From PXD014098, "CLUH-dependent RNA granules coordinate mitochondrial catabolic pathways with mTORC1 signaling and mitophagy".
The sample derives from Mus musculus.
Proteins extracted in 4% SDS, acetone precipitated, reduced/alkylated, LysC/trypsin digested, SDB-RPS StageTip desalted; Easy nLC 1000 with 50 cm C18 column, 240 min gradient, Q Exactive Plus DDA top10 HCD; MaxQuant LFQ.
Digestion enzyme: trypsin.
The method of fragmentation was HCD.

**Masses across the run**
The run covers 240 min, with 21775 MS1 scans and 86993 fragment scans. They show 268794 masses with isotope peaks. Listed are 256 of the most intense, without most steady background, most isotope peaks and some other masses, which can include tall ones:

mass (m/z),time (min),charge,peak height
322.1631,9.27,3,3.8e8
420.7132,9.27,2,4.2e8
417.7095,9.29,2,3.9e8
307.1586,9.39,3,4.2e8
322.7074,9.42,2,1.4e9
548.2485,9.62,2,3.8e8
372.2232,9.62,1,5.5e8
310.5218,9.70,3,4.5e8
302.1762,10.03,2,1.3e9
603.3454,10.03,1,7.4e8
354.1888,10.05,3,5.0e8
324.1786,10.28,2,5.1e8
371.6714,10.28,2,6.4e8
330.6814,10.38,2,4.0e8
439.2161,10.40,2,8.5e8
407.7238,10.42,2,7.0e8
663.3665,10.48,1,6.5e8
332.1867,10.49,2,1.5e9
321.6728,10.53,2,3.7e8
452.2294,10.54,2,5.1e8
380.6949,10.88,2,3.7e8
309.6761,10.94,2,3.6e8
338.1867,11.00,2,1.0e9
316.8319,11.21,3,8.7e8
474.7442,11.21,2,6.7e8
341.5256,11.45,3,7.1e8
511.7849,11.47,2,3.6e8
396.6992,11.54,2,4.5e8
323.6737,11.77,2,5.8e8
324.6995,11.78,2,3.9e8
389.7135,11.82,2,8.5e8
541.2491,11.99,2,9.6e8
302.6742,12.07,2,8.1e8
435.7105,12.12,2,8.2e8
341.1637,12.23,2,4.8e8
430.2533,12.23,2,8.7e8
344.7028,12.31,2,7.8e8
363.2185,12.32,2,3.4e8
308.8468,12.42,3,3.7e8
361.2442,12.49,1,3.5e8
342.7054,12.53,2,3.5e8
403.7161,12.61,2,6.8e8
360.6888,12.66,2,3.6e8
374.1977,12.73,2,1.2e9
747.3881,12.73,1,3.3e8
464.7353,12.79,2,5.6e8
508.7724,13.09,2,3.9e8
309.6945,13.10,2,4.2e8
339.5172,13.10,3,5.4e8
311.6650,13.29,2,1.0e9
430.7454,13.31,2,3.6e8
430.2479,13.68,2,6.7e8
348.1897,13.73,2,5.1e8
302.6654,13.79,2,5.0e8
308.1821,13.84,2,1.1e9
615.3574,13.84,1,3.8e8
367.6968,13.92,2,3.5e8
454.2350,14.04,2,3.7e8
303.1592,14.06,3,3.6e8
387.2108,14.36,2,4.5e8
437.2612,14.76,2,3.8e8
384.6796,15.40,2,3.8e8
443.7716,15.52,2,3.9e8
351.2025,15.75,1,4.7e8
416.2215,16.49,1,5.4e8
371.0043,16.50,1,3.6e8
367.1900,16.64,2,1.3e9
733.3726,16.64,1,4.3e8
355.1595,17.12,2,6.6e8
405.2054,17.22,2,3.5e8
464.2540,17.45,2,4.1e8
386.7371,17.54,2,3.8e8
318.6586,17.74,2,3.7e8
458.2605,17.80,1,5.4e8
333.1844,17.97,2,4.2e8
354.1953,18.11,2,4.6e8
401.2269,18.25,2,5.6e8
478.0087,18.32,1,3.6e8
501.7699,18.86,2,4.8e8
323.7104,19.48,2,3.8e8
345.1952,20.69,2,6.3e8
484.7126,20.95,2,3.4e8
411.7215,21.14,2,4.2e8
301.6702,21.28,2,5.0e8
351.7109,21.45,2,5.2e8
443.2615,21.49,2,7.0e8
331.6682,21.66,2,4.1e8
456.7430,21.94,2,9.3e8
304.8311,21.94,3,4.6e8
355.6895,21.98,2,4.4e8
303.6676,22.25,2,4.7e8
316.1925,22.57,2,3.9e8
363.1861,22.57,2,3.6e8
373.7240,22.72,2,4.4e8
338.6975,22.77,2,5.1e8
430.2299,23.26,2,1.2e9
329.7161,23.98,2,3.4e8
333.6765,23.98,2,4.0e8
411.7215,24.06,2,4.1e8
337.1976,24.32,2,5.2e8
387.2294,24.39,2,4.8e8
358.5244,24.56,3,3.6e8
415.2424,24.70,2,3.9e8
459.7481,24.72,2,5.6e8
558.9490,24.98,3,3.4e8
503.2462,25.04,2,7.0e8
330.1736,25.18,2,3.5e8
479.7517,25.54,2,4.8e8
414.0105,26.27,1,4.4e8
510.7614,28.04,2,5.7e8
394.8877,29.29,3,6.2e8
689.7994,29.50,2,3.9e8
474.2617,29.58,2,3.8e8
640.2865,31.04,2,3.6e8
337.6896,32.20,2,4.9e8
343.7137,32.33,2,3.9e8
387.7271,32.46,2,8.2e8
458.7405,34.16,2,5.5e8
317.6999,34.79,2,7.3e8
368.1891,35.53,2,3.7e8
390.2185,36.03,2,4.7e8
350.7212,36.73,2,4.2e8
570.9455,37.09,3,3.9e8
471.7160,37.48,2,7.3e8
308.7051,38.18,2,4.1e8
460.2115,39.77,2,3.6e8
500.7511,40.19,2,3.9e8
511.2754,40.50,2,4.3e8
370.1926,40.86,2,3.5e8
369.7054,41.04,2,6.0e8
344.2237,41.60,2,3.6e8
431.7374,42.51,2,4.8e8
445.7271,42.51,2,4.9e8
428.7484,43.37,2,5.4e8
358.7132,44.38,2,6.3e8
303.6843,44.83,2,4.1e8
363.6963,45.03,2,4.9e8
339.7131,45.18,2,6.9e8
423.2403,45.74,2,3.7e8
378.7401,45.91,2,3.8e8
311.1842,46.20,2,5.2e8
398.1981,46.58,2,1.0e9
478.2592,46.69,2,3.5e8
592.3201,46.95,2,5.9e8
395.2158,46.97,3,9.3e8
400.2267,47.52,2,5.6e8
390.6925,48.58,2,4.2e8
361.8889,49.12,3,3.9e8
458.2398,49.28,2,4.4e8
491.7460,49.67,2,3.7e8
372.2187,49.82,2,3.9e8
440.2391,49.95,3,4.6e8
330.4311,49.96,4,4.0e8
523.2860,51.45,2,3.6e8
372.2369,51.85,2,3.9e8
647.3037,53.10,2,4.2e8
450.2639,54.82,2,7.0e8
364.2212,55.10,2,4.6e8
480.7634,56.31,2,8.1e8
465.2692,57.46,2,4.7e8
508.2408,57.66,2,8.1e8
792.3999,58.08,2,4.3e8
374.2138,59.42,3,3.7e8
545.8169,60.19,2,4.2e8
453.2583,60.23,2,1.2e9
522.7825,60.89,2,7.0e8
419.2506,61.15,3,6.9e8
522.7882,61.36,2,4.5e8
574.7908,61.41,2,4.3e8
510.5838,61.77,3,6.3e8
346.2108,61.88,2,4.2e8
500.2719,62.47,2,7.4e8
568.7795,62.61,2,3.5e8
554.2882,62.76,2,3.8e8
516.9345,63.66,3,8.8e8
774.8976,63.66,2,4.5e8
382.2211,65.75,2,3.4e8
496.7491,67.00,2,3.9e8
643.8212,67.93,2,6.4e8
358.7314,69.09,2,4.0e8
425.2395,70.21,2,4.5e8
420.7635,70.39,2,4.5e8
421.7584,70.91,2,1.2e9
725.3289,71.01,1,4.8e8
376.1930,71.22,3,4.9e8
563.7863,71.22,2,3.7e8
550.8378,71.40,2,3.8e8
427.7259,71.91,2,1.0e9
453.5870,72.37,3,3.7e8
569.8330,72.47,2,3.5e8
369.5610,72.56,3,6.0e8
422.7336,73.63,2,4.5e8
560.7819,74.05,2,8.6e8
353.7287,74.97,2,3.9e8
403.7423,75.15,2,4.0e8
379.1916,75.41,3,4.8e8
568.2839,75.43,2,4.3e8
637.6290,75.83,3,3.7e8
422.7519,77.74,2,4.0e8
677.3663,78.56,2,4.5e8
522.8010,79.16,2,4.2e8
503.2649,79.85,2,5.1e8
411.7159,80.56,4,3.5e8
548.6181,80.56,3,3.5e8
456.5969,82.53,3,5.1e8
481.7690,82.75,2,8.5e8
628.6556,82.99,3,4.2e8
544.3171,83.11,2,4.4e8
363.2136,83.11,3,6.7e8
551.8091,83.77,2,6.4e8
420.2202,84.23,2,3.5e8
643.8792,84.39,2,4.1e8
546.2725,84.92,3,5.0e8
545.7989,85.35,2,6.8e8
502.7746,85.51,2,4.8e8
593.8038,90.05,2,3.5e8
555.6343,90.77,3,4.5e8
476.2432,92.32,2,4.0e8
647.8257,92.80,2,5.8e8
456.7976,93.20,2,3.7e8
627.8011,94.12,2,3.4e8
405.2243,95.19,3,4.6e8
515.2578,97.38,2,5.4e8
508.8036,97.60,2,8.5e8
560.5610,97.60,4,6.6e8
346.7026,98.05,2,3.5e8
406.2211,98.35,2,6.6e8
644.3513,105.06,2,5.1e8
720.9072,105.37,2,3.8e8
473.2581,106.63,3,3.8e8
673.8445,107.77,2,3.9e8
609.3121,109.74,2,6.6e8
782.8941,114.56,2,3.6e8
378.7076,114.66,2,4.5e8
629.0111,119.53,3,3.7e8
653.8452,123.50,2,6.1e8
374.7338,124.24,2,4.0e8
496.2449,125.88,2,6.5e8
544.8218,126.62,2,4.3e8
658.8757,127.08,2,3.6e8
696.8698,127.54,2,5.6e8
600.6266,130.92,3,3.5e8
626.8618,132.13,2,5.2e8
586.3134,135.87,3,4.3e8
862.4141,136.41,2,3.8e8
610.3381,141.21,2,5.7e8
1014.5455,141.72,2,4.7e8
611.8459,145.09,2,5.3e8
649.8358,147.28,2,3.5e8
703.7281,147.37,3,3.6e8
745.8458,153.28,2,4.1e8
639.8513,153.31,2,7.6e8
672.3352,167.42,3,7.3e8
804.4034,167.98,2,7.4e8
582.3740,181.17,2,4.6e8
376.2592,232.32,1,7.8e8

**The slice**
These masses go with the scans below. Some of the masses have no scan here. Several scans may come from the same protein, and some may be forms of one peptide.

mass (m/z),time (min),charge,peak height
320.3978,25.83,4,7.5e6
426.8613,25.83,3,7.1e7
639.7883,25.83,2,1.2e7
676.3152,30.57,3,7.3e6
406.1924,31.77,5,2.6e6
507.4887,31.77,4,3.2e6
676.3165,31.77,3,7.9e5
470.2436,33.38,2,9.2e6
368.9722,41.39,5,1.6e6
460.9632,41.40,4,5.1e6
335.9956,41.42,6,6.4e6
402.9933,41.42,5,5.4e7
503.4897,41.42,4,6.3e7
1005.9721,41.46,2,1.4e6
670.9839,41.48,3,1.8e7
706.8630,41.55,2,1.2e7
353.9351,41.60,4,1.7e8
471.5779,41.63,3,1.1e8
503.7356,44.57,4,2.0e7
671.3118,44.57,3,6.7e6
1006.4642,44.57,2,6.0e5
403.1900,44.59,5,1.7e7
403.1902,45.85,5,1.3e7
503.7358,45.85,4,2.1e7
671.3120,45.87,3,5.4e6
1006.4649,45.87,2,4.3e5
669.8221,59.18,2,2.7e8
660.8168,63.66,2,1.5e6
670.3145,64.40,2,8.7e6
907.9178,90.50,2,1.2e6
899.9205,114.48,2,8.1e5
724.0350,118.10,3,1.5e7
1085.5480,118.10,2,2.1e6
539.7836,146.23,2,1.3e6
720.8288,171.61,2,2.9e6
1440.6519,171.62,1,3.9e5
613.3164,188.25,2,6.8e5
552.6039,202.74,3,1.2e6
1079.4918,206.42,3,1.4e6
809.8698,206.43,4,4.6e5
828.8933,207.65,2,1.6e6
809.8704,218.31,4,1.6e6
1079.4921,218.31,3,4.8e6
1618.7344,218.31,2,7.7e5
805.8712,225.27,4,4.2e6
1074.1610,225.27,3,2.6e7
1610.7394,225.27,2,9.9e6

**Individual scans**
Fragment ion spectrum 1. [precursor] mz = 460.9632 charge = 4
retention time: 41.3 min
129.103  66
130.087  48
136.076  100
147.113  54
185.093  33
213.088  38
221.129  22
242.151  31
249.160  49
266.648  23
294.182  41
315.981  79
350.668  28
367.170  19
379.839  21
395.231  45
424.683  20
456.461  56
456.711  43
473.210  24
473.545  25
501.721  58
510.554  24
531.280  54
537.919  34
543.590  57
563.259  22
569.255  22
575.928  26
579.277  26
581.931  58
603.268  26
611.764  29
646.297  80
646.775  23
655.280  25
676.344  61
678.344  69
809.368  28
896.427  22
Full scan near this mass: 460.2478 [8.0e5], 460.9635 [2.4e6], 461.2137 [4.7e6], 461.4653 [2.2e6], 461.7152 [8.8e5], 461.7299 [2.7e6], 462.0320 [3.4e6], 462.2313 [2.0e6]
Ions assigned:
129.103	y1-18
130.087	y1-17
136.076	immonium Y
147.113	y1
185.093	a2
213.088	b2
266.648	y4^2
294.182	y2
350.668	b6^2
395.231	y3
456.461	prec-18^4
456.711	prec-17^4
473.210	b8^2
501.721	b9^2
543.590	y14^3
581.931	y15^3
611.764	b11^2
655.280	b12^2
676.344	y6
896.427	y8
Assignment: PDGHRHMNGYGSHTFK
Match confidence: 99%
Source protein: Catalase (Cat, P24270)

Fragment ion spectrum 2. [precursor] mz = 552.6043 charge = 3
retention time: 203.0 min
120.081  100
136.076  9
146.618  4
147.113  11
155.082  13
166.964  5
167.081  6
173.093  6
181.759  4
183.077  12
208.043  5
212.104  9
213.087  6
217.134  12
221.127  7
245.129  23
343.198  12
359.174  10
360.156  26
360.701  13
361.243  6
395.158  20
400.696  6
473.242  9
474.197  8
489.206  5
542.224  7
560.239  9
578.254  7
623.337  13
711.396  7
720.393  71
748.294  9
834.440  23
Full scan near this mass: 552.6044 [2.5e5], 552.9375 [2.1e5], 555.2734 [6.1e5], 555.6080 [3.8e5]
Ions assigned:
120.081	immonium F
147.113	y1
173.093	a2
183.077	b2-18
212.104	int(NP)
217.134	int(FP-28)
245.129	int(FP)
359.174	int(PFN)
360.156	int(PFD)
360.701	y6^2
361.243	y3
473.242	int(PFDL)
474.197	int(NPFD)
560.239	b5-18
578.254	b5
623.337	y5
720.393	y6
834.440	y7
Assignment: EAETFPFNPFDLTK
Match confidence: 90%
Source protein: Catalase (Cat, P24270)

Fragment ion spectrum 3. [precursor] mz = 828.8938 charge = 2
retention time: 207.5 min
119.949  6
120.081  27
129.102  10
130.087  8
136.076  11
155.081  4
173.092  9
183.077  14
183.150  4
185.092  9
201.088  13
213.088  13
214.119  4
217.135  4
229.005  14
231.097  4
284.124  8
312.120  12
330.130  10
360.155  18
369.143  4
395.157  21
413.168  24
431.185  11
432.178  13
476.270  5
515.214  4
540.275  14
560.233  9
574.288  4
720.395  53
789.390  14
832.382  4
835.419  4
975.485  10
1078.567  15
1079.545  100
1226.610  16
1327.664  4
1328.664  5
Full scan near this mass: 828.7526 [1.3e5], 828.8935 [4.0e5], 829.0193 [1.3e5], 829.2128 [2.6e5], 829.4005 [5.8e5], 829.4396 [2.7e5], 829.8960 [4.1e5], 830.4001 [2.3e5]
Ions assigned:
120.081	immonium F
129.102	y1-18
130.087	y1-17
173.092	a2
183.077	b2-18
185.092	int(N(+0.98)P-28)
201.088	b2
213.088	int(N(+0.98)P)
231.097	int(ET)
312.120	b3-18
330.130	b3
360.155	int(PFN(+0.98))
413.168	b4-18
476.270	y4
540.275	y9^2
560.233	b5-18
574.288	int(PFDLT)
720.395	y6
835.419	y7
1079.545	y9
1226.610	y10
1327.664	y11
1328.664	y11 13C
Assignment: EAETFPFN(+0.98)PFDLTK
Match confidence: 99%
Source protein: Catalase (Cat, P24270)

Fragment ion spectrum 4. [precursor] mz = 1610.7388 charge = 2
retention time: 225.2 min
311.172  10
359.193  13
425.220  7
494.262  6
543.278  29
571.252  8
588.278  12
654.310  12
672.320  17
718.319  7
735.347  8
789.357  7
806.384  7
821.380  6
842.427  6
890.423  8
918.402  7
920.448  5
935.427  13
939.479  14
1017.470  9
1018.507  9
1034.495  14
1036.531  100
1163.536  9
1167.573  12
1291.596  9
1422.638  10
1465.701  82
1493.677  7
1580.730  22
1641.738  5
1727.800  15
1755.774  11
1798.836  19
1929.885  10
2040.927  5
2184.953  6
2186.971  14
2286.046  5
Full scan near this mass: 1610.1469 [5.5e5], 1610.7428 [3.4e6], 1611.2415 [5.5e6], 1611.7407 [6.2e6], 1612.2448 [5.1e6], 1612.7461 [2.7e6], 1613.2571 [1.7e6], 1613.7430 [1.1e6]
Ions assigned:
311.172	b3
359.193	y3
425.220	b4
494.262	int(PPGIE)
543.278	y5
571.252	b5-17
588.278	b5
654.310	y6-18
672.320	y6
718.319	b6-17
735.347	b6
789.357	b7-17
806.384	b7
842.427	y8
918.402	b8-17
935.427	b8
939.479	y9
1017.470	b9-17
1034.495	b9
1036.531	y10
1163.536	b10
1167.573	y11
1291.596	b11
1422.638	b12
1465.701	y14
1493.677	b13
1580.730	y15
1727.800	y16
1755.774	b15
1798.836	y17
1929.885	y18
2184.953	b19
2186.971	y20
2286.046	y21
Assignment: NPVNYFAEVEQMAFDPSNMPPGIEPSPDK
Match confidence: 99%
Source protein: Catalase (Cat, P24270)

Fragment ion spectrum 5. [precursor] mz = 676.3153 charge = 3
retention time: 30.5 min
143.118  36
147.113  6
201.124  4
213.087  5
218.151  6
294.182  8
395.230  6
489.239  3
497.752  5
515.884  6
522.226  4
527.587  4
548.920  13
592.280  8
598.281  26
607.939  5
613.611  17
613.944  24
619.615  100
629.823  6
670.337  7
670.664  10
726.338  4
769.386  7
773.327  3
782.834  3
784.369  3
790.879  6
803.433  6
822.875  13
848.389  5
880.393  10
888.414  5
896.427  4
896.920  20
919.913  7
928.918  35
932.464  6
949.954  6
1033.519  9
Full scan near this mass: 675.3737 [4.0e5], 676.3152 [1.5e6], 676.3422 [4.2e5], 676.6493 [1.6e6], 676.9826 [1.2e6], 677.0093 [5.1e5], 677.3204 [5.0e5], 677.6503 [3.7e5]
Compared with scan 1, this peptide measures about 186.10 Da heavier. Recurring here: scan 1's y1, y2, y3 and y8.
Ions assigned:
143.118	a2
147.113	y1
294.182	y2
395.230	y3
619.615	y16^3
790.879	y14-64^2
822.875	y14^2
848.389	y15-64^2
880.393	y15^2
896.427	y8
896.920	y16-64^2
919.913	y16-18^2
928.918	y16^2
Assignment: GIPDGHRHM(+15.99)NGYGSHTFK
Match confidence: 90%
Source protein: Catalase (Cat, P24270)

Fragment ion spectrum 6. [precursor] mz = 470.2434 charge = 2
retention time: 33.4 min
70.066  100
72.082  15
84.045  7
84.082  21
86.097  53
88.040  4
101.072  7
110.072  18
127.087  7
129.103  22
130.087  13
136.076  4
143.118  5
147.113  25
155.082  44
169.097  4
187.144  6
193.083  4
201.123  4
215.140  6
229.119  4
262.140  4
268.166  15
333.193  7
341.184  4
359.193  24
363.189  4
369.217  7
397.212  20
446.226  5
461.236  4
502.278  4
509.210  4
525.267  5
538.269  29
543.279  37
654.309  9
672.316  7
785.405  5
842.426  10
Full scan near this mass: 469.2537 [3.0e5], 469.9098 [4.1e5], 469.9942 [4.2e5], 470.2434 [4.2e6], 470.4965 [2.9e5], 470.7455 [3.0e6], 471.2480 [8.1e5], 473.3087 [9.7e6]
Relative to scan 4, the neutral mass is about 2280.99 Da lighter. Shared peaks include scan 4's y3, y5, y6 and y8.
Ions assigned:
70.066	immonium P
84.045	immonium E-18
84.082	immonium K-17
86.097	immonium L/I
88.040	immonium D
127.087	a2
129.103	y1-18
130.087	y1-17
147.113	y1
155.082	b2
262.140	y2
268.166	b3
341.184	y3-18
359.193	y3
369.217	a4
397.212	b4
446.226	y4
461.236	prec-18^2
525.267	y5-18
543.279	y5
654.309	y6-18
672.316	y6
785.405	y7
842.426	y8
Assignment: PGIEPSPDK
Match confidence: 99%
Source protein: Catalase (Cat, P24270)

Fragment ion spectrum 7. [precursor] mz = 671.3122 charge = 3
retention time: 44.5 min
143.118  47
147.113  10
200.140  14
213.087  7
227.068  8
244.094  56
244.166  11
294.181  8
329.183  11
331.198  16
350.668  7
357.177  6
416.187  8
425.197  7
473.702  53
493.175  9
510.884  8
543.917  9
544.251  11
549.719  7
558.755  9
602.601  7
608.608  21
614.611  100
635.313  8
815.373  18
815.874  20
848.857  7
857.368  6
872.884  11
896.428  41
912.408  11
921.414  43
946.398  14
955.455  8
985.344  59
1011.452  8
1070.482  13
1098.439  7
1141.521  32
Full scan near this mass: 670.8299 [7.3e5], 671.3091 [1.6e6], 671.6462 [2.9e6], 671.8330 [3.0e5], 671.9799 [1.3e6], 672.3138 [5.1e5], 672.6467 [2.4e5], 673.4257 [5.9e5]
Compared with scan 5, the neutral mass is about 15.01 Da lighter. Shared peaks include that scan's y1, y2 and y8. Moved by the same mass, divided by the ion's charge: that scan's y14^2 to 815.373, y15^2 to 872.884, y16^2 to 921.414, y16^3 to 614.611.
Ions assigned:
143.118	a2
147.113	y1
294.181	y2
558.755	b10^2
614.611	y16^3
815.373	y14^2
815.874	y14^2 13C
872.884	y15^2
896.428	y8
912.408	y16-18^2
921.414	y16^2
1011.452	y9
Assignment: GIPDGHRHMN(+0.98)GYGSHTFK
Match confidence: 90%
Source protein: Catalase (Cat, P24270)

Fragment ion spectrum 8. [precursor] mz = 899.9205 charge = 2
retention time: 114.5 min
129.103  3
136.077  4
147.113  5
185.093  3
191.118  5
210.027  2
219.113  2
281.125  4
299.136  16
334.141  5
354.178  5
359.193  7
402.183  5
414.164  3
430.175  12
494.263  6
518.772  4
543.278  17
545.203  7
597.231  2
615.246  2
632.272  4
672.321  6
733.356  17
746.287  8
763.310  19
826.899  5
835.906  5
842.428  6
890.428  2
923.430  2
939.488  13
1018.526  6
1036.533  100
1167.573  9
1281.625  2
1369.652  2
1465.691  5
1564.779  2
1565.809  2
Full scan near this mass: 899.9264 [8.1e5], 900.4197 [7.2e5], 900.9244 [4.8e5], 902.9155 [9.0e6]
Against scan 6, this peptide measures about 859.35 Da heavier. Recurring here: scan 6's y1, y3, y5, y6 and y8.
Ions assigned:
129.103	y1-18
147.113	y1
185.093	int(PS)
191.118	a2
219.113	b2
281.125	int(PSN-18)
299.136	int(PSN)
334.141	b3
359.193	y3
414.164	int(DPSN)
430.175	int(PSNM)
494.263	int(PPGIE)
518.772	y10^2
543.278	y5
615.246	b6-17
632.272	b6
672.321	y6
733.356	y14^2
746.287	b7-17
763.310	b7
842.428	y8
939.488	y9
1018.526	y10-18
1036.533	y10
1167.573	y11
1281.625	y12
1465.691	y14
Assignment: AFDPSNMPPGIEPSPDK
Match confidence: 99%
Source protein: Catalase (Cat, P24270)

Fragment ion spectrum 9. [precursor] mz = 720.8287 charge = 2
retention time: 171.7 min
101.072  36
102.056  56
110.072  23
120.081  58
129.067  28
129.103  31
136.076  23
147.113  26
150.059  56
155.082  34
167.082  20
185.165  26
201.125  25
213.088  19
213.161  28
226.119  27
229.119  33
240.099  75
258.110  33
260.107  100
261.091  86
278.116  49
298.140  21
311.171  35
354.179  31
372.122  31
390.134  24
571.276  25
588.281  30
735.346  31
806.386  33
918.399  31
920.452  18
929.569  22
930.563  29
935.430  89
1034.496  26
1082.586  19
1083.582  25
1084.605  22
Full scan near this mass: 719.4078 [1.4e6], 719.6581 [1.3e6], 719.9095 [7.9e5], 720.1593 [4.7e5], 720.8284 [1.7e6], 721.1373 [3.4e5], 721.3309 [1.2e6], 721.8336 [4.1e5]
Against scan 4, the neutral mass is about 1779.82 Da lighter. Shared peaks include that scan's b3, b5, b6, b7, b8 and b9.
Ions assigned:
101.072	immonium Q
102.056	immonium E
120.081	immonium F
136.076	immonium Y
150.059	y1
260.107	y2-18
261.091	y2-17
278.116	y2
311.171	b3
390.134	y3-17
588.281	b5
735.346	b6
806.386	b7
918.399	b8-17
935.430	b8
1034.496	b9
Assignment: NPVNYFAEVEQM
Match confidence: 99%
Source protein: Catalase (Cat, P24270)

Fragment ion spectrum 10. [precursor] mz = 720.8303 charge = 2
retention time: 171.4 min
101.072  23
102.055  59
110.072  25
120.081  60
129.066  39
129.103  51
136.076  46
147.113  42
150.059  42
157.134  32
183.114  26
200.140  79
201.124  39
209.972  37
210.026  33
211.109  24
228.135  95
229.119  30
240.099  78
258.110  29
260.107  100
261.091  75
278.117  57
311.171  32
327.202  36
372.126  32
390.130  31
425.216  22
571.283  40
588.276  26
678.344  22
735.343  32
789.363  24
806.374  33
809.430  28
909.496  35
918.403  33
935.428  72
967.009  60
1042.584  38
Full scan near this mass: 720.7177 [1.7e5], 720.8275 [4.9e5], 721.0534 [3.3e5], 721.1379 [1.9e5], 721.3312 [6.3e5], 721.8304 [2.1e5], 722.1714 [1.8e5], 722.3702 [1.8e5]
The same precursor as scan 9 and at about the same time. The peaks in common include that scan's b3, b5, b6, b7, b8, y1 and y2.
Ions assigned:
101.072	immonium Q
102.055	immonium E
120.081	immonium F
136.076	immonium Y
150.059	y1
260.107	y2-18
261.091	y2-17
278.117	y2
311.171	b3
390.130	y3-17
425.216	b4
588.276	b5
735.343	b6
789.363	b7-17
806.374	b7
918.403	b8-17
935.428	b8
Assignment: NPVNYFAEVEQM
Match confidence: 99%
Source protein: Catalase (Cat, P24270)

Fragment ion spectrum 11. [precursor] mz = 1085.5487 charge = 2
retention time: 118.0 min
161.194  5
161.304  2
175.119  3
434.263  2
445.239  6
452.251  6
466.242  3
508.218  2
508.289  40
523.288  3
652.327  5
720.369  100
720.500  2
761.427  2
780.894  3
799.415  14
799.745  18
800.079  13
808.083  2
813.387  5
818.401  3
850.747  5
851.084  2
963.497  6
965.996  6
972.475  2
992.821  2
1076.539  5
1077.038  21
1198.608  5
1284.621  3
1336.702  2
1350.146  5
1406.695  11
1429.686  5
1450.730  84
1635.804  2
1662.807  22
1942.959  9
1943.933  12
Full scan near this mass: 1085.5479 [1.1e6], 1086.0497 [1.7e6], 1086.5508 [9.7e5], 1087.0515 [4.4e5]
Ions assigned:
175.119	y1
508.289	y4
720.369	y6
780.894	y14^2
1076.539	prec-18^2
1077.038	prec-17^2
1450.730	b14
1662.807	b16
1942.959	y18
Assignment: NLPVGEAGRLAQEDPDYGLR
Match confidence: 90%
Source protein: Catalase (Cat, P24270)

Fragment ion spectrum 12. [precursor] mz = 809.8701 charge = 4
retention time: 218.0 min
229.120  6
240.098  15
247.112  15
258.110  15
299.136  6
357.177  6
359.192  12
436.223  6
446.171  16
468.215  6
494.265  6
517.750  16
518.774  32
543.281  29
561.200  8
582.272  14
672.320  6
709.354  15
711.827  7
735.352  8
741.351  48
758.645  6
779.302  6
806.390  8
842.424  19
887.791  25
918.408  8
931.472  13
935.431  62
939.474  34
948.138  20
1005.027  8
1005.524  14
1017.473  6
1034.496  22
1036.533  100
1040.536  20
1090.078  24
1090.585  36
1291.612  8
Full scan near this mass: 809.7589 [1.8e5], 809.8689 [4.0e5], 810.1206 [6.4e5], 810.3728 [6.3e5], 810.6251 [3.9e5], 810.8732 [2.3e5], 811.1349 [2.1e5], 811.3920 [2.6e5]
Relative to scan 4, this peptide measures about 15.99 Da heavier. The peaks in common include scan 4's b9, b11, y3, y5, y6, y8, y9 and y10.
Ions assigned:
229.120	int(EV)
240.098	int(EQ-18)
258.110	int(EQ)
299.136	int(PSN)
357.177	int(VEQ)
359.192	y3
446.171	int(PSNM(+15.99))
494.265	int(PPGIE)
518.774	y10^2
543.281	y5
672.320	y6
709.354	y14-64^2
735.352	b6
741.351	y14^2
806.390	b7
842.424	y8
918.408	b8-17
935.431	b8
939.474	y9
1017.473	b9-17
1034.496	b9
1036.533	y10
1291.612	b11
Assignment: NPVNYFAEVEQMAFDPSNM(+15.99)PPGIEPSPDK
Match confidence: 90%
Source protein: Catalase (Cat, P24270)

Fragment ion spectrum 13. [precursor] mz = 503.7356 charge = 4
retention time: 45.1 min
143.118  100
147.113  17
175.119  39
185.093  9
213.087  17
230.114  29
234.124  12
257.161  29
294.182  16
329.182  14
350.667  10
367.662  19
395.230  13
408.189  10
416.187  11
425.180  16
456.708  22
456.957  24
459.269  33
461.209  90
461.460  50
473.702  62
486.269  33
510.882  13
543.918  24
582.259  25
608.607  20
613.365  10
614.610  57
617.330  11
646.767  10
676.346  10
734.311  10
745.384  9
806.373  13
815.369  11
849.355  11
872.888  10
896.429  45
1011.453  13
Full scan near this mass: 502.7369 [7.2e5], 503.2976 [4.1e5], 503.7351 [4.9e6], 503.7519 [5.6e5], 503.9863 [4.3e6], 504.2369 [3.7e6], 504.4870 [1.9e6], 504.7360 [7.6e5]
Same neutral mass as scan 7, in a different charge state. Recurring here: scan 7's y1, y2, y8, y9, y14^2, y15^2 and y16^3.
Ions assigned:
143.118	a2
147.113	y1
294.182	y2
395.230	y3
461.209	y16^4
461.460	y16^4 13C
543.918	y14^3
582.259	y15^3
614.610	y16^3
676.346	y6
806.373	y14-18^2
815.369	y14^2
872.888	y15^2
896.429	y8
1011.453	y9
Assignment: GIPDGHRHMN(+0.98)GYGSHTFK
Match confidence: 98%
Source protein: Catalase (Cat, P24270)

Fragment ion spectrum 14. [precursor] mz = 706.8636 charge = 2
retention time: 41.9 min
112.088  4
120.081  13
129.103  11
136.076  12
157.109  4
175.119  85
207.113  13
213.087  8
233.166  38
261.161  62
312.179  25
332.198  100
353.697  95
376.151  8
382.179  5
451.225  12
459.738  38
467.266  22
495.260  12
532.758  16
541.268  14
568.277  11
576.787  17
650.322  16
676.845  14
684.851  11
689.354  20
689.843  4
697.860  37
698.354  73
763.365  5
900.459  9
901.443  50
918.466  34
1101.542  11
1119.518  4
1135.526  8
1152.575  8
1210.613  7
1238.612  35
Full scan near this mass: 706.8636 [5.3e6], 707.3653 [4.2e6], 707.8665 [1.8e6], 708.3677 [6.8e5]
Ions assigned:
112.088	immonium R-17
120.081	immonium F
136.076	immonium Y
157.109	y1-18
175.119	y1
213.087	int(PD)
233.166	a2
261.161	b2
312.179	y2
332.198	b3
353.697	y5^2
376.151	int(YPD)
382.179	int(FAY)
451.225	y7-17^2
459.738	y7^2
467.266	a4
495.260	b4
532.758	y8-17^2
541.268	y8^2
568.277	y9-17^2
576.787	y9^2
650.322	y10^2
689.354	y5-17
697.860	prec-18^2
698.354	prec-17^2
900.459	y7-18
901.443	y7-17
918.466	y7
1101.542	b9
1152.575	y9
1210.613	a10
1238.612	b10
Assignment: LFAYPDTHRHR
Match confidence: 99%
Source protein: Catalase (Cat, P24270)

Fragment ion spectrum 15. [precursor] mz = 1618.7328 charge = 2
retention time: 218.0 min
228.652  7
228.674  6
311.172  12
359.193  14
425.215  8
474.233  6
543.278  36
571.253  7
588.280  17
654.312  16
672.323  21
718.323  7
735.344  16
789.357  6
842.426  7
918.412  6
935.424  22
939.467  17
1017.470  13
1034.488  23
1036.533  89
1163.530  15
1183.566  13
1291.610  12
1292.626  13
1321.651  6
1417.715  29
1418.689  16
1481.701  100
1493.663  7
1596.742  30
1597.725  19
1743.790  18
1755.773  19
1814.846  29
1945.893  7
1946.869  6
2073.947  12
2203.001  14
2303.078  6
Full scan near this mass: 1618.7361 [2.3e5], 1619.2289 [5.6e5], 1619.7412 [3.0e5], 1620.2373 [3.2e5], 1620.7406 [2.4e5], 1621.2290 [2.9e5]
Same neutral mass as scan 12, in a different charge state and at about the same time. Recurring here: scan 12's b9, b11, y3, y5, y6, y8, y9 and y10.
Ions assigned:
311.172	b3
359.193	y3
425.215	b4
474.233	int(PVNY)
543.278	y5
571.253	b5-17
588.280	b5
654.312	y6-18
672.323	y6
718.323	b6-17
735.344	b6
789.357	b7-17
842.426	y8
918.412	b8-17
935.424	b8
939.467	y9
1017.470	b9-17
1034.488	b9
1036.533	y10
1163.530	b10
1183.566	y11
1291.610	b11
1481.701	y14
1493.663	b13
1596.742	y15
1743.790	y16
1755.773	b15
1814.846	y17
1945.893	y18
2073.947	y19
2203.001	y20
Assignment: NPVNYFAEVEQMAFDPSNM(+15.99)PPGIEPSPDK
Match confidence: 99%
Source protein: Catalase (Cat, P24270)

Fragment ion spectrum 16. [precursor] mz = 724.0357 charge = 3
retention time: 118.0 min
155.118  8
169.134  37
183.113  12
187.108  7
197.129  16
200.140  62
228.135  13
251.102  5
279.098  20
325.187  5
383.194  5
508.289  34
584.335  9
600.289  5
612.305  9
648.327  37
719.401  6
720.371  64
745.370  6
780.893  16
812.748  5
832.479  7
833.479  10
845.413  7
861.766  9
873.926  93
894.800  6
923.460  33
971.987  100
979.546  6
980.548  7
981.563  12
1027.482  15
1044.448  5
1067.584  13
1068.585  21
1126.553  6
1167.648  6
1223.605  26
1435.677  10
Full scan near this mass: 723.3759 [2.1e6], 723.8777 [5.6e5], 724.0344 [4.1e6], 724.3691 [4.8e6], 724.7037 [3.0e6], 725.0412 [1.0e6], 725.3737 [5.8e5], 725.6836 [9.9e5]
Same neutral mass as scan 11, at another charge and at about the same time. Shared peaks include scan 11's y4, y6 and y14^2.
Ions assigned:
169.134	int(PV-28)
197.129	int(PV)
200.140	a2
228.135	b2
251.102	int(DY-28)
279.098	int(DY)
325.187	b3
383.194	int(PVGE)
508.289	y4
648.327	y18^3
720.371	y6
745.370	y13^2
780.893	y14^2
845.413	y15^2
873.926	y16^2
923.460	y17^2
971.987	y18^2
Assignment: NLPVGEAGRLAQEDPDYGLR
Match confidence: 90%
Source protein: Catalase (Cat, P24270)

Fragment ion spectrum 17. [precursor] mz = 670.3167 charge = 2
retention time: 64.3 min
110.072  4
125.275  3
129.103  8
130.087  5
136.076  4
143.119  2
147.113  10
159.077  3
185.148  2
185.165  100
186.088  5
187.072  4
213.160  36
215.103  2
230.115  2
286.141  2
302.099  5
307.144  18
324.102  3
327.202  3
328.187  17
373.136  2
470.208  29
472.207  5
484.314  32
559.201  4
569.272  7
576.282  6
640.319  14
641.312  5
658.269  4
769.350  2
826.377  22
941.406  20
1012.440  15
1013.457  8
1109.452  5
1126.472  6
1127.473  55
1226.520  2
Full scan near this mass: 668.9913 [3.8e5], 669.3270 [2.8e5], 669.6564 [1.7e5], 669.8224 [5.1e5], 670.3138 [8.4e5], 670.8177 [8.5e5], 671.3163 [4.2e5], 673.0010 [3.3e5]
Ions assigned:
129.103	y1-18
130.087	y1-17
136.076	immonium Y
147.113	y1
159.077	int(N(+0.98)A-28)
185.165	a2
187.072	int(N(+0.98)A)
213.160	b2
215.103	int(VN(+0.98))
286.141	int(VN(+0.98)A)
302.099	int(N(+0.98)AD)
307.144	y2
324.102	int(YC(+57.02))
328.187	b3
373.136	int(ADGE)
470.208	y3
569.272	y4
640.319	y5
769.350	y6
826.377	y7
941.406	y8
1012.440	y9
1109.452	y10-18
1127.473	y10
Assignment: LVN(+0.98)ADGEAVYC(+57.02)K
Match confidence: 99%
Source protein: Catalase (Cat, P24270)

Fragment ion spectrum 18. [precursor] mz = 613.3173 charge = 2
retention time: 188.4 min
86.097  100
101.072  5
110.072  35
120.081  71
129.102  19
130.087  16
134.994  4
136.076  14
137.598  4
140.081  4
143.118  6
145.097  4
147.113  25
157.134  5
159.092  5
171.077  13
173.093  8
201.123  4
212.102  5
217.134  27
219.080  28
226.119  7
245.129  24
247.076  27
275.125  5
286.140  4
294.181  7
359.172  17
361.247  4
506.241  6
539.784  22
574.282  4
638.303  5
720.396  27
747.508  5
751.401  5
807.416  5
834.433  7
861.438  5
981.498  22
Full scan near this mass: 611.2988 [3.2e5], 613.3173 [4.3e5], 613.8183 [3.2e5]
Against scan 2, the neutral mass is about 430.17 Da lighter. Shared peaks include that scan's y1, y3, y6 and y7.
Ions assigned:
86.097	immonium L/I
120.081	immonium F
129.102	y1-18
130.087	y1-17
147.113	y1
212.102	int(NP)
217.134	a2
245.129	b2
359.172	int(PFN)
361.247	y3
506.241	b4
539.784	y9^2
720.396	y6
834.433	y7
981.498	y8
Assignment: FPFNPFDLTK
Match confidence: 99%
Source protein: Catalase (Cat, P24270)

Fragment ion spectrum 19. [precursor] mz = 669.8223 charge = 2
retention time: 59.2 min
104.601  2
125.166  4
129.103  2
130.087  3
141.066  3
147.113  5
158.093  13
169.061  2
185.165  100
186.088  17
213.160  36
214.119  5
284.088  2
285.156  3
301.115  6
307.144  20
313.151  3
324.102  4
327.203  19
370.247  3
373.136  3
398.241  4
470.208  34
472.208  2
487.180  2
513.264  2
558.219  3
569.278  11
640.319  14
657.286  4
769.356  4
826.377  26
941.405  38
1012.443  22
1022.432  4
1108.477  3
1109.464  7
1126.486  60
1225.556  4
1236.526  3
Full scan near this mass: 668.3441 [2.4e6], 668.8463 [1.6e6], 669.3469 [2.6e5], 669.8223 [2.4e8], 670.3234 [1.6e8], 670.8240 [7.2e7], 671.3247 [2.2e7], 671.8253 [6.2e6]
Compared with scan 17, this peptide measures about 0.99 Da lighter. The peaks in common include scan 17's y2, y3, y4, y5, y6, y7, y8 and y9. Shifted by that mass: scan 17's b3 to 327.203, y10 to 1126.486.
Ions assigned:
129.103	y1-18
130.087	y1-17
147.113	y1
158.093	int(NA-28)
185.165	a2
186.088	int(NA)
213.160	b2
214.119	int(VN)
285.156	int(VNA)
301.115	int(NAD)
307.144	y2
324.102	int(YC(+57.02))
327.203	b3
370.247	a4
373.136	int(ADGE)
398.241	b4
470.208	y3
513.264	b5
569.278	y4
640.319	y5
769.356	y6
826.377	y7
941.405	y8
1012.443	y9
1108.477	y10-18
1109.464	y10-17
1126.486	y10
1225.556	y11
Assignment: LVNADGEAVYC(+57.02)K
Match confidence: 99%
Source protein: Catalase (Cat, P24270)

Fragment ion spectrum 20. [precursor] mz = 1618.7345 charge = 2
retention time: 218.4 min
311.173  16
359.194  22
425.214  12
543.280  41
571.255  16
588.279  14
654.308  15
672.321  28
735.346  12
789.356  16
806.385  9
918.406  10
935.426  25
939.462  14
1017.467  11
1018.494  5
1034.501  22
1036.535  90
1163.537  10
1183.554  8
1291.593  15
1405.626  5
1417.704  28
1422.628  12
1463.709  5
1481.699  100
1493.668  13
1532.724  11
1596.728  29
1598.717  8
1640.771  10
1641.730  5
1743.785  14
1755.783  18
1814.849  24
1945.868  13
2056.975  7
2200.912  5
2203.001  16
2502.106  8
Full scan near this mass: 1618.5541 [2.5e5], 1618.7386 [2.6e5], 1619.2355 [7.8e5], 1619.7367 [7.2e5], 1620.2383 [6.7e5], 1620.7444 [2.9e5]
Same neutral mass as scan 12, at another charge and at about the same time. The peaks in common include that scan's b8, b9, b11, y3, y5, y6, y9 and y10.
Ions assigned:
311.173	b3
359.194	y3
425.214	b4
543.280	y5
571.255	b5-17
588.279	b5
654.308	y6-18
672.321	y6
735.346	b6
789.356	b7-17
806.385	b7
918.406	b8-17
935.426	b8
939.462	y9
1017.467	b9-17
1034.501	b9
1036.535	y10
1163.537	b10
1183.554	y11
1291.593	b11
1405.626	b12-17
1417.704	y14-64
1422.628	b12
1463.709	y14-18
1481.699	y14
1493.668	b13
1532.724	y15-64
1596.728	y15
1640.771	b14
1743.785	y16
1755.783	b15
1814.849	y17
1945.868	y18
2200.912	b19
2203.001	y20
2502.106	y23
Assignment: NPVNYFAEVEQMAFDPSNM(+15.99)PPGIEPSPDK
Match confidence: 99%
Source protein: Catalase (Cat, P24270)

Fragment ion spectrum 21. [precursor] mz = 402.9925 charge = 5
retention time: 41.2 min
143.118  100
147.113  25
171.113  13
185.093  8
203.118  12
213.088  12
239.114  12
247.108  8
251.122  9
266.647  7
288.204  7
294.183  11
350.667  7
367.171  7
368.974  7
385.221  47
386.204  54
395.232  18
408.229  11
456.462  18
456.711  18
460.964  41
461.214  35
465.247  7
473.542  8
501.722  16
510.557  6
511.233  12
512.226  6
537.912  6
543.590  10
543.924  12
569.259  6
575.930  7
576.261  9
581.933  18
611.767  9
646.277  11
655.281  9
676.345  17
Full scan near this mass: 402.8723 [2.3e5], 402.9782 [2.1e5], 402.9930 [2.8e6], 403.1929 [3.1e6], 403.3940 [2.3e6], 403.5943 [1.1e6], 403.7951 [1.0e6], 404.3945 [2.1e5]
Against scan 13, the neutral mass is about 0.99 Da lighter. Recurring here: that scan's y1, y2, y3 and y6. Moved by the same mass, divided by the ion's charge: that scan's y14^3 to 543.590, y15^3 to 581.933.
Ions assigned:
143.118	a2
147.113	y1
171.113	b2
266.647	y4^2
294.183	y2
368.974	y16^5
395.232	y3
543.590	y14^3
543.924	y14^3 13C
581.933	y15^3
676.345	y6
Assignment: GIPDGHRHMNGYGSHTFK
Match confidence: 90%
Source protein: Catalase (Cat, P24270)

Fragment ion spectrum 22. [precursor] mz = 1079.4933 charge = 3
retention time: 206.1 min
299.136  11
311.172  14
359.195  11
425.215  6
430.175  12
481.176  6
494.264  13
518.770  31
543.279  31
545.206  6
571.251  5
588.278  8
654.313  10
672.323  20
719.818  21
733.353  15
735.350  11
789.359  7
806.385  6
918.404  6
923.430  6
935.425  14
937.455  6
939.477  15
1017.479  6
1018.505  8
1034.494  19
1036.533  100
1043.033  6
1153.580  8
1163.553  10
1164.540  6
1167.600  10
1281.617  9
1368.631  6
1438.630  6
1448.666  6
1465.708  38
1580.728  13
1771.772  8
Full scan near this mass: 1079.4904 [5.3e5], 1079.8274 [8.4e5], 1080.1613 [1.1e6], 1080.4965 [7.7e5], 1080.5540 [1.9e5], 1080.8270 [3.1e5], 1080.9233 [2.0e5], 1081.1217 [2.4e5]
Same neutral mass as scan 20, at another charge, but 12 min earlier. A modification may sit on another residue here, which would move the fragments between the two sites. The peaks in common include scan 20's b8, b9, b10, y3, y5, y6, y9 and y10.
Ions assigned:
299.136	int(PSN)
311.172	b3
359.195	y3
425.215	b4
430.175	int(PSNM)
481.176	int(M(+15.99)AFD)
494.264	int(PPGIE)
518.770	y10^2
543.279	y5
571.251	b5-17
588.278	b5
654.313	y6-18
672.323	y6
733.353	y14^2
735.350	b6
789.359	b7-17
806.385	b7
918.404	b8-17
935.425	b8
939.477	y9
1017.479	b9-17
1034.494	b9
1036.533	y10
1163.553	b10
1281.617	y12
1368.631	y13
1438.630	b12
1448.666	y14-17
1465.708	y14
1580.728	y15
1771.772	b15
Assignment: NPVNYFAEVEQM(+15.99)AFDPSNMPPGIEPSPDK
Match confidence: 99%
Source protein: Catalase (Cat, P24270)

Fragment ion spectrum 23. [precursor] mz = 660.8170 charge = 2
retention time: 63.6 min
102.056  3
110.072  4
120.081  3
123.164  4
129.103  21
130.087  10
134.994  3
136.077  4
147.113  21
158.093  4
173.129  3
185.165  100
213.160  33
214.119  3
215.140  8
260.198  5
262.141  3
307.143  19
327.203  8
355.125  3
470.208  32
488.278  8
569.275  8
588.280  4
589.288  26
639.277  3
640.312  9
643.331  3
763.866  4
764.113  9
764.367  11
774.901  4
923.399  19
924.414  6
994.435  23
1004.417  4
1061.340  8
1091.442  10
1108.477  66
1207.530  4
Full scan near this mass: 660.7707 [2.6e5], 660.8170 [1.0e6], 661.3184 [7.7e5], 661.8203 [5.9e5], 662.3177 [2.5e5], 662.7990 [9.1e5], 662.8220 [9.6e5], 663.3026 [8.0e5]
Relative to scan 19, this peptide measures about 18.01 Da lighter. Shared peaks include that scan's b2, b3, y1, y2, y3, y4 and y5. Moved by the same mass: that scan's y8 to 923.399, y9 to 994.435, y10 to 1108.477, y11 to 1207.530.
Ions assigned:
102.056	immonium E
129.103	y1-18
130.087	y1-17
136.077	immonium Y
147.113	y1
185.165	a2
213.160	b2
214.119	int(VN)
307.143	y2
327.203	b3
355.125	int(AD(-18.01)GE)
470.208	y3
569.275	y4
640.312	y5
923.399	y8
994.435	y9
1091.442	y10-17
1108.477	y10
1207.530	y11
Assignment: LVNAD(-18.01)GEAVYC(+57.02)K
Match confidence: 65%
Close rivals: LVNADGE(-18.01)AVYC(+57.02)K [20%]
Too few site-determining ions to place the modification firmly.
Source protein: Catalase (Cat, P24270)

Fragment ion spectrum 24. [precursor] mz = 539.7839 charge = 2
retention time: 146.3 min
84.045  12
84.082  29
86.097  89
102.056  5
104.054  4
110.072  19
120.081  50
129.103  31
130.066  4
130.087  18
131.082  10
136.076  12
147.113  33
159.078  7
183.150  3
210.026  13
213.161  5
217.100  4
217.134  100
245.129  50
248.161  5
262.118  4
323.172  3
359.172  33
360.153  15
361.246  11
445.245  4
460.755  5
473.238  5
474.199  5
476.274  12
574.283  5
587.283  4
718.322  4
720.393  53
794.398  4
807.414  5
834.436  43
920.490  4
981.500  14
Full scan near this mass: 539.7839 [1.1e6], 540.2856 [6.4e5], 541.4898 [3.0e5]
Against scan 18, this peptide measures about 147.07 Da lighter. The peaks in common include that scan's y1, y3, y6, y7 and y8. Shifted by that mass: scan 18's b4 to 359.172 (b3 here).
Ions assigned:
84.082	immonium K-17
86.097	immonium L/I
120.081	immonium F
129.103	y1-18
130.087	y1-17
147.113	y1
217.134	a2
245.129	b2
248.161	y2
262.118	int(FN)
359.172	b3
360.153	int(PFD)
361.246	y3
473.238	int(PFDL)
474.199	int(NPFD)
476.274	y4
718.322	b6
720.393	y6
834.436	y7
981.500	y8
Assignment: PFNPFDLTK
Match confidence: 99%
Source protein: Catalase (Cat, P24270)

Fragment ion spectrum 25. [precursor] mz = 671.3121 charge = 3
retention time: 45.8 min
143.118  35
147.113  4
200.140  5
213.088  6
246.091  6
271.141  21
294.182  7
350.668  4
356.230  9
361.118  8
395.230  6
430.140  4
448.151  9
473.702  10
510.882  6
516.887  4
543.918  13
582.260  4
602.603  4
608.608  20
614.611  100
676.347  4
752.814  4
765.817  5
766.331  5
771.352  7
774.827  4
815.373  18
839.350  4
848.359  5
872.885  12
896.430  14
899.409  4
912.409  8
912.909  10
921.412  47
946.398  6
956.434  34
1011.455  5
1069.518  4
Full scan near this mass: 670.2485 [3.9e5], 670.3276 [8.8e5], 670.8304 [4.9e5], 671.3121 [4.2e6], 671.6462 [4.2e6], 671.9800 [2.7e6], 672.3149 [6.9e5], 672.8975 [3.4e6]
The same precursor as scan 7. The peaks in common include that scan's y1, y2, y8, y9, y14^2, y15^2, y16^2 and y16^3.
Ions assigned:
143.118	a2
147.113	y1
294.182	y2
395.230	y3
582.260	y15^3
614.611	y16^3
676.347	y6
815.373	y14^2
872.885	y15^2
896.430	y8
912.409	y16-18^2
912.909	y16-18^2 13C
921.412	y16^2
1011.455	y9
Assignment: GIPDGHRHMN(+0.98)GYGSHTFK
Match confidence: 99%
Source protein: Catalase (Cat, P24270)

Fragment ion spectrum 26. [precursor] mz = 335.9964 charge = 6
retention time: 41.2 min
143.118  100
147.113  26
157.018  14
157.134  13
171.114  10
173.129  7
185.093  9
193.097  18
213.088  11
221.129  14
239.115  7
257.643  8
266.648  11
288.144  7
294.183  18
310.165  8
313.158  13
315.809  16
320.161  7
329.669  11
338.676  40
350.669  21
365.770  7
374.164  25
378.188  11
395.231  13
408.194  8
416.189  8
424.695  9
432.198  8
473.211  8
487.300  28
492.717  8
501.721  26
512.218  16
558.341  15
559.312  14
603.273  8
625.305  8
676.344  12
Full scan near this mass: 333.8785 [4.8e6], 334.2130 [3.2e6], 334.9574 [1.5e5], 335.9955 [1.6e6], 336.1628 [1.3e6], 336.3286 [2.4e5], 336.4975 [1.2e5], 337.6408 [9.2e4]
Same neutral mass as scan 21, in a different charge state and at about the same time. Shared peaks include scan 21's b2, y1, y2, y3, y4^2 and y6.
Ions assigned:
143.118	a2
147.113	y1
171.114	b2
185.093	int(PD-28)
213.088	int(PD)
239.115	int(HT)
257.643	y4-18^2
266.648	y4^2
294.183	y2
310.165	y5^2
329.669	y6-18^2
338.676	y6^2
395.231	y3
676.344	y6
Assignment: GIPDGHRHMNGYGSHTFK
Match confidence: 90%
Source protein: Catalase (Cat, P24270)

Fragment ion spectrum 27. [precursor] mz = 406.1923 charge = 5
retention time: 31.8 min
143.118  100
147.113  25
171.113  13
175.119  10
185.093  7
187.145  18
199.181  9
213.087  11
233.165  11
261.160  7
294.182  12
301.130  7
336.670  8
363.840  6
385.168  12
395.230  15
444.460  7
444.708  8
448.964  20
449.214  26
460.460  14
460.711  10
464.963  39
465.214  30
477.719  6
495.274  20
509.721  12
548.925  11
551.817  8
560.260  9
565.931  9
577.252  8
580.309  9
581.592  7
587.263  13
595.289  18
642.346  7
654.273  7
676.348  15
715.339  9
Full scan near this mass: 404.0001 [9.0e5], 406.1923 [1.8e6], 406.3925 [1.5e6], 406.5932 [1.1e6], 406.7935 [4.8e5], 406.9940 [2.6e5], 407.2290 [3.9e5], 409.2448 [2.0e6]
The same neutral mass as scan 5, at another charge. Recurring here: that scan's y1, y2 and y3.
Ions assigned:
143.118	a2
147.113	y1
171.113	b2
294.182	y2
395.230	y3
548.925	y14^3
587.263	y15^3
676.348	y6
Assignment: GIPDGHRHM(+15.99)NGYGSHTFK
Match confidence: 90%
Source protein: Catalase (Cat, P24270)

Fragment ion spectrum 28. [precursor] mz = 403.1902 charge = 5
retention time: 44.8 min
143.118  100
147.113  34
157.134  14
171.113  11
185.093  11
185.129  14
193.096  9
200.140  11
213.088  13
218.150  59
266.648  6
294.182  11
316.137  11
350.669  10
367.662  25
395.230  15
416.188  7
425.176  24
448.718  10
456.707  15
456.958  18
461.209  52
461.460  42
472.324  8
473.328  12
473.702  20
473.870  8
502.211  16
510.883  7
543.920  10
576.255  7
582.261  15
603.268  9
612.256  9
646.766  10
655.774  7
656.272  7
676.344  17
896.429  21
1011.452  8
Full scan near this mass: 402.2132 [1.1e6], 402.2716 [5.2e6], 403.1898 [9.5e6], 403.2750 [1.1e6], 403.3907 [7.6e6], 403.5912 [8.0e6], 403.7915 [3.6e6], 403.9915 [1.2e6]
The same neutral mass as scan 25, in a different charge state. Shared peaks include scan 25's y1, y2, y3, y6, y8, y9 and y15^3.
Ions assigned:
143.118	a2
147.113	y1
171.113	b2
266.648	y4^2
294.182	y2
395.230	y3
448.718	y8^2
543.920	y14^3
582.261	y15^3
676.344	y6
896.429	y8
1011.452	y9
Assignment: GIPDGHRHMN(+0.98)GYGSHTFK
Match confidence: 98%
Source protein: Catalase (Cat, P24270)

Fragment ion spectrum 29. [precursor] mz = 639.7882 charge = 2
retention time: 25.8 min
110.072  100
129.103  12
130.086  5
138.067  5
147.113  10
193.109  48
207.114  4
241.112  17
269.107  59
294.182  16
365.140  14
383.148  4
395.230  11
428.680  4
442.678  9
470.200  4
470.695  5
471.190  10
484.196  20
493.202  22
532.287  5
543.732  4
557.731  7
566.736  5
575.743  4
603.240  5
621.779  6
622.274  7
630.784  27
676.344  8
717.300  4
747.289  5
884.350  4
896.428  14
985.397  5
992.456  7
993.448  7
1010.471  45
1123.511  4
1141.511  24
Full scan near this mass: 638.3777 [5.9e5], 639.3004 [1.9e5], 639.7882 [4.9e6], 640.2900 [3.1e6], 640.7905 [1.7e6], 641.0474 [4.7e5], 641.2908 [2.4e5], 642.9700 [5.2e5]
Against scan 1, this peptide measures about 562.26 Da lighter. Recurring here: that scan's y1, y2, y3, y6 and y8.
Ions assigned:
110.072	immonium H
129.103	y1-18
130.086	y1-17
147.113	y1
241.112	a2
269.107	b2
294.182	y2
365.140	b3-18
383.148	b3
395.230	y3
442.678	b8^2
484.196	b9-18^2
493.202	b9^2
532.287	y4
557.731	b10-18^2
566.736	b10^2
603.240	b5
630.784	prec-18^2
676.344	y6
747.289	b7
884.350	b8
896.428	y8
985.397	b9
992.456	y9-18
993.448	y9-17
1010.471	y9
1123.511	y10-18
1141.511	y10
Assignment: HMNGYGSHTFK
Match confidence: 99%
Source protein: Catalase (Cat, P24270)

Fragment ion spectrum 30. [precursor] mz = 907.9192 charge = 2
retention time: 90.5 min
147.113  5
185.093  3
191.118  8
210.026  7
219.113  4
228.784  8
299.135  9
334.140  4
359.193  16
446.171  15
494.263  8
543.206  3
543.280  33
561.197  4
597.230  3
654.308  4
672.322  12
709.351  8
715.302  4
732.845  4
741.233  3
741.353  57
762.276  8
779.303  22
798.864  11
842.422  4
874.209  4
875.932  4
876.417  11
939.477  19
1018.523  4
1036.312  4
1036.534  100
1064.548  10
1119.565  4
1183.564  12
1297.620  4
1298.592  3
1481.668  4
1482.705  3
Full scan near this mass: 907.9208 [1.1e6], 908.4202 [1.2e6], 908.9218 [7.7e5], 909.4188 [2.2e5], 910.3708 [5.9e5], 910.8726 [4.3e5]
Against scan 8, the neutral mass is about 16.00 Da heavier. Recurring here: scan 8's b3, y1, y3, y5, y6, y8, y9 and y10. Moved by the same mass, divided by the ion's charge: scan 8's b7 to 779.303, y11 to 1183.564, y12 to 1297.620, y14^2 to 741.353.
Ions assigned:
147.113	y1
185.093	int(PS)
191.118	a2
219.113	b2
299.135	int(PSN)
334.140	b3
359.193	y3
446.171	int(PSNM(+15.99))
494.263	int(PPGIE)
543.280	y5
654.308	y6-18
672.322	y6
709.351	y14-64^2
715.302	b7-64
732.845	y14-17^2
741.353	y14^2
762.276	b7-17
779.303	b7
798.864	y15^2
842.422	y8
939.477	y9
1018.523	y10-18
1036.534	y10
1119.565	y11-64
1183.564	y11
1297.620	y12
Assignment: AFDPSNM(+15.99)PPGIEPSPDK
Match confidence: 99%
Source protein: Catalase (Cat, P24270)

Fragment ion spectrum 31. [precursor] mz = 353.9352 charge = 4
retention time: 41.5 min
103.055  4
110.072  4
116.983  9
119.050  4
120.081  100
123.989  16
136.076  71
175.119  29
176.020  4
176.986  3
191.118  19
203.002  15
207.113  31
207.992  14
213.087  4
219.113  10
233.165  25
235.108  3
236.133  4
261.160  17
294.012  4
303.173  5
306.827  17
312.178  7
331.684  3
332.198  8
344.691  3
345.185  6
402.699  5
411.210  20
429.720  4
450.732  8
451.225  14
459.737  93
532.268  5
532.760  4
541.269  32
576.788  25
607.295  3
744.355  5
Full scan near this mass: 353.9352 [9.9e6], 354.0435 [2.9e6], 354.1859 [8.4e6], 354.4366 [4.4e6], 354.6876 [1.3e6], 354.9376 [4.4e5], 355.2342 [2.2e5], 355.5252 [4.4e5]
The same neutral mass as scan 14, at another charge and at about the same time. Shared peaks include scan 14's b2, b3, y1, y2, y7^2, y8^2 and y9^2.
Ions assigned:
110.072	immonium H
120.081	immonium F
136.076	immonium Y
175.119	y1
191.118	int(FA-28)
207.113	int(AY-28)
213.087	int(PD)
219.113	int(FA)
233.165	a2
235.108	int(AY)
236.133	y5^3
261.160	b2
303.173	y4^2
306.827	y7^3
312.178	y2
332.198	b3
344.691	y5-18^2
345.185	y5-17^2
402.699	y6-17^2
411.210	y6^2
450.732	y7-18^2
451.225	y7-17^2
459.737	y7^2
532.268	y8-18^2
532.760	y8-17^2
541.269	y8^2
576.788	y9^2
607.295	int(PDTHR)
744.355	int(PDTHRH)
Assignment: LFAYPDTHRHR
Match confidence: 99%
Source protein: Catalase (Cat, P24270)

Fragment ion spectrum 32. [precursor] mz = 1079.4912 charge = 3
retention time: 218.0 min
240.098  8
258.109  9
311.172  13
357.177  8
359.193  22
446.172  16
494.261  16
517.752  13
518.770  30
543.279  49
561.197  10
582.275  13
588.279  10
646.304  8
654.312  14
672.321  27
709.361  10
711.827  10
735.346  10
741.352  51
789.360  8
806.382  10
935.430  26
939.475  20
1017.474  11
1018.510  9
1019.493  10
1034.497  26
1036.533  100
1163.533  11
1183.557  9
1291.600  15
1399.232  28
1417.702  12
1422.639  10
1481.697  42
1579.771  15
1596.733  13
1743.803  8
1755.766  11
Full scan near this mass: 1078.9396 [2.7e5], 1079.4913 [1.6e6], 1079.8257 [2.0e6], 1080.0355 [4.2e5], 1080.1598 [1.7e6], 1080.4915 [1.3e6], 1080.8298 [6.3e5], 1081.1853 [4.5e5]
The same neutral mass as scan 12, at another charge and at about the same time. The peaks in common include scan 12's b11, y3, y5, y6, y9, y10, y10^2 and y14^2.
Ions assigned:
240.098	int(EQ-18)
258.109	int(EQ)
311.172	b3
357.177	int(VEQ)
359.193	y3
446.172	int(PSNM(+15.99))
494.261	int(PPGIE)
518.770	y10^2
543.279	y5
588.279	b5
654.312	y6-18
672.321	y6
735.346	b6
741.352	y14^2
789.360	b7-17
806.382	b7
935.430	b8
939.475	y9
1017.474	b9-17
1034.497	b9
1036.533	y10
1163.533	b10
1291.600	b11
1417.702	y14-64
1422.639	b12
1481.697	y14
1596.733	y15
1743.803	y16
1755.766	b15
Assignment: NPVNYFAEVEQMAFDPSNM(+15.99)PPGIEPSPDK
Match confidence: 98%
Source protein: Catalase (Cat, P24270)

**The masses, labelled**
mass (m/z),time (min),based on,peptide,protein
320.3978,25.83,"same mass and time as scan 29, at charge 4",HMNGYGSHTFK,Cat
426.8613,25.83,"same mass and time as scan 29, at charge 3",HMNGYGSHTFK,Cat
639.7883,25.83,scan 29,HMNGYGSHTFK,Cat
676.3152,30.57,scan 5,GIPDGHRHM(+15.99)NGYGSHTFK,Cat
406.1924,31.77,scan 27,GIPDGHRHM(+15.99)NGYGSHTFK,Cat
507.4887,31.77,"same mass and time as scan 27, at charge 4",GIPDGHRHM(+15.99)NGYGSHTFK,Cat
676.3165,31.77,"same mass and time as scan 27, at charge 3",GIPDGHRHM(+15.99)NGYGSHTFK,Cat
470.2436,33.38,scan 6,PGIEPSPDK,Cat
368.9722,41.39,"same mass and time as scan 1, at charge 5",PDGHRHMNGYGSHTFK,Cat
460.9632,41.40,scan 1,PDGHRHMNGYGSHTFK,Cat
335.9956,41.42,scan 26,GIPDGHRHMNGYGSHTFK,Cat
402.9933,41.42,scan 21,GIPDGHRHMNGYGSHTFK,Cat
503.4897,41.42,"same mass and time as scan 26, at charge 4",GIPDGHRHMNGYGSHTFK,Cat
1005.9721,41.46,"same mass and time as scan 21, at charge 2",GIPDGHRHMNGYGSHTFK,Cat
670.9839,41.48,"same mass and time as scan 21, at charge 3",GIPDGHRHMNGYGSHTFK,Cat
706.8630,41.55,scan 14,LFAYPDTHRHR,Cat
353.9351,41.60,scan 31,LFAYPDTHRHR,Cat
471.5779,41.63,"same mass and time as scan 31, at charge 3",LFAYPDTHRHR,Cat
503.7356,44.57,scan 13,GIPDGHRHMN(+0.98)GYGSHTFK,Cat
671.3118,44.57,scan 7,GIPDGHRHMN(+0.98)GYGSHTFK,Cat
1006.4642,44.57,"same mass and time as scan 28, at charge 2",GIPDGHRHMN(+0.98)GYGSHTFK,Cat
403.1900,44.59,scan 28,GIPDGHRHMN(+0.98)GYGSHTFK,Cat
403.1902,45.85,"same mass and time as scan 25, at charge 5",GIPDGHRHMN(+0.98)GYGSHTFK,Cat
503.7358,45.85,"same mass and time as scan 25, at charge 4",GIPDGHRHMN(+0.98)GYGSHTFK,Cat
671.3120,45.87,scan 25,GIPDGHRHMN(+0.98)GYGSHTFK,Cat
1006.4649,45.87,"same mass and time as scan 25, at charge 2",GIPDGHRHMN(+0.98)GYGSHTFK,Cat
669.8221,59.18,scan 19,LVNADGEAVYC(+57.02)K,Cat
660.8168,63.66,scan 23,LVNAD(-18.01)GEAVYC(+57.02)K (site uncertain),Cat
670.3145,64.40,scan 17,LVN(+0.98)ADGEAVYC(+57.02)K,Cat
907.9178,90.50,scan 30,AFDPSNM(+15.99)PPGIEPSPDK,Cat
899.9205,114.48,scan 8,AFDPSNMPPGIEPSPDK,Cat
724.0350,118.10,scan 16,NLPVGEAGRLAQEDPDYGLR,Cat
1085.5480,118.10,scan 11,NLPVGEAGRLAQEDPDYGLR,Cat
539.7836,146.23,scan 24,PFNPFDLTK,Cat
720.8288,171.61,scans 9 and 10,NPVNYFAEVEQM,Cat
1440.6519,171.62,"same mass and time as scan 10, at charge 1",NPVNYFAEVEQM,Cat
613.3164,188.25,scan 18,FPFNPFDLTK,Cat
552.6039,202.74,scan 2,EAETFPFNPFDLTK,Cat
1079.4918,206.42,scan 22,NPVNYFAEVEQM(+15.99)AFDPSNMPPGIEPSPDK,Cat
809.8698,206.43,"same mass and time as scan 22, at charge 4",NPVNYFAEVEQM(+15.99)AFDPSNMPPGIEPSPDK,Cat
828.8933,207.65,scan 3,EAETFPFN(+0.98)PFDLTK,Cat
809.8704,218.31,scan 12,NPVNYFAEVEQMAFDPSNM(+15.99)PPGIEPSPDK,Cat
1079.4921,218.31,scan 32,NPVNYFAEVEQMAFDPSNM(+15.99)PPGIEPSPDK,Cat
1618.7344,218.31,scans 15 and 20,NPVNYFAEVEQMAFDPSNM(+15.99)PPGIEPSPDK,Cat
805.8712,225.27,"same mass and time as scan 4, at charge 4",NPVNYFAEVEQMAFDPSNMPPGIEPSPDK,Cat
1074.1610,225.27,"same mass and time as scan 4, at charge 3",NPVNYFAEVEQMAFDPSNMPPGIEPSPDK,Cat
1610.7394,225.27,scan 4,NPVNYFAEVEQMAFDPSNMPPGIEPSPDK,Cat

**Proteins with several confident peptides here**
- Scans 1, 2, 3, 4, 5, 6, 7, 8, 9, 10, 11, 12, 13, 14, 15, 16, 17, 18, 19, 20, 21, 22, 23, 24, 25, 26, 27, 28, 29, 30, 31 and 32: 13 peptides of Catalase (Cat, P24270). These scans cover residues 204-233, 244-263, 288-301, 321-349 and 355-365 of its 527 residues.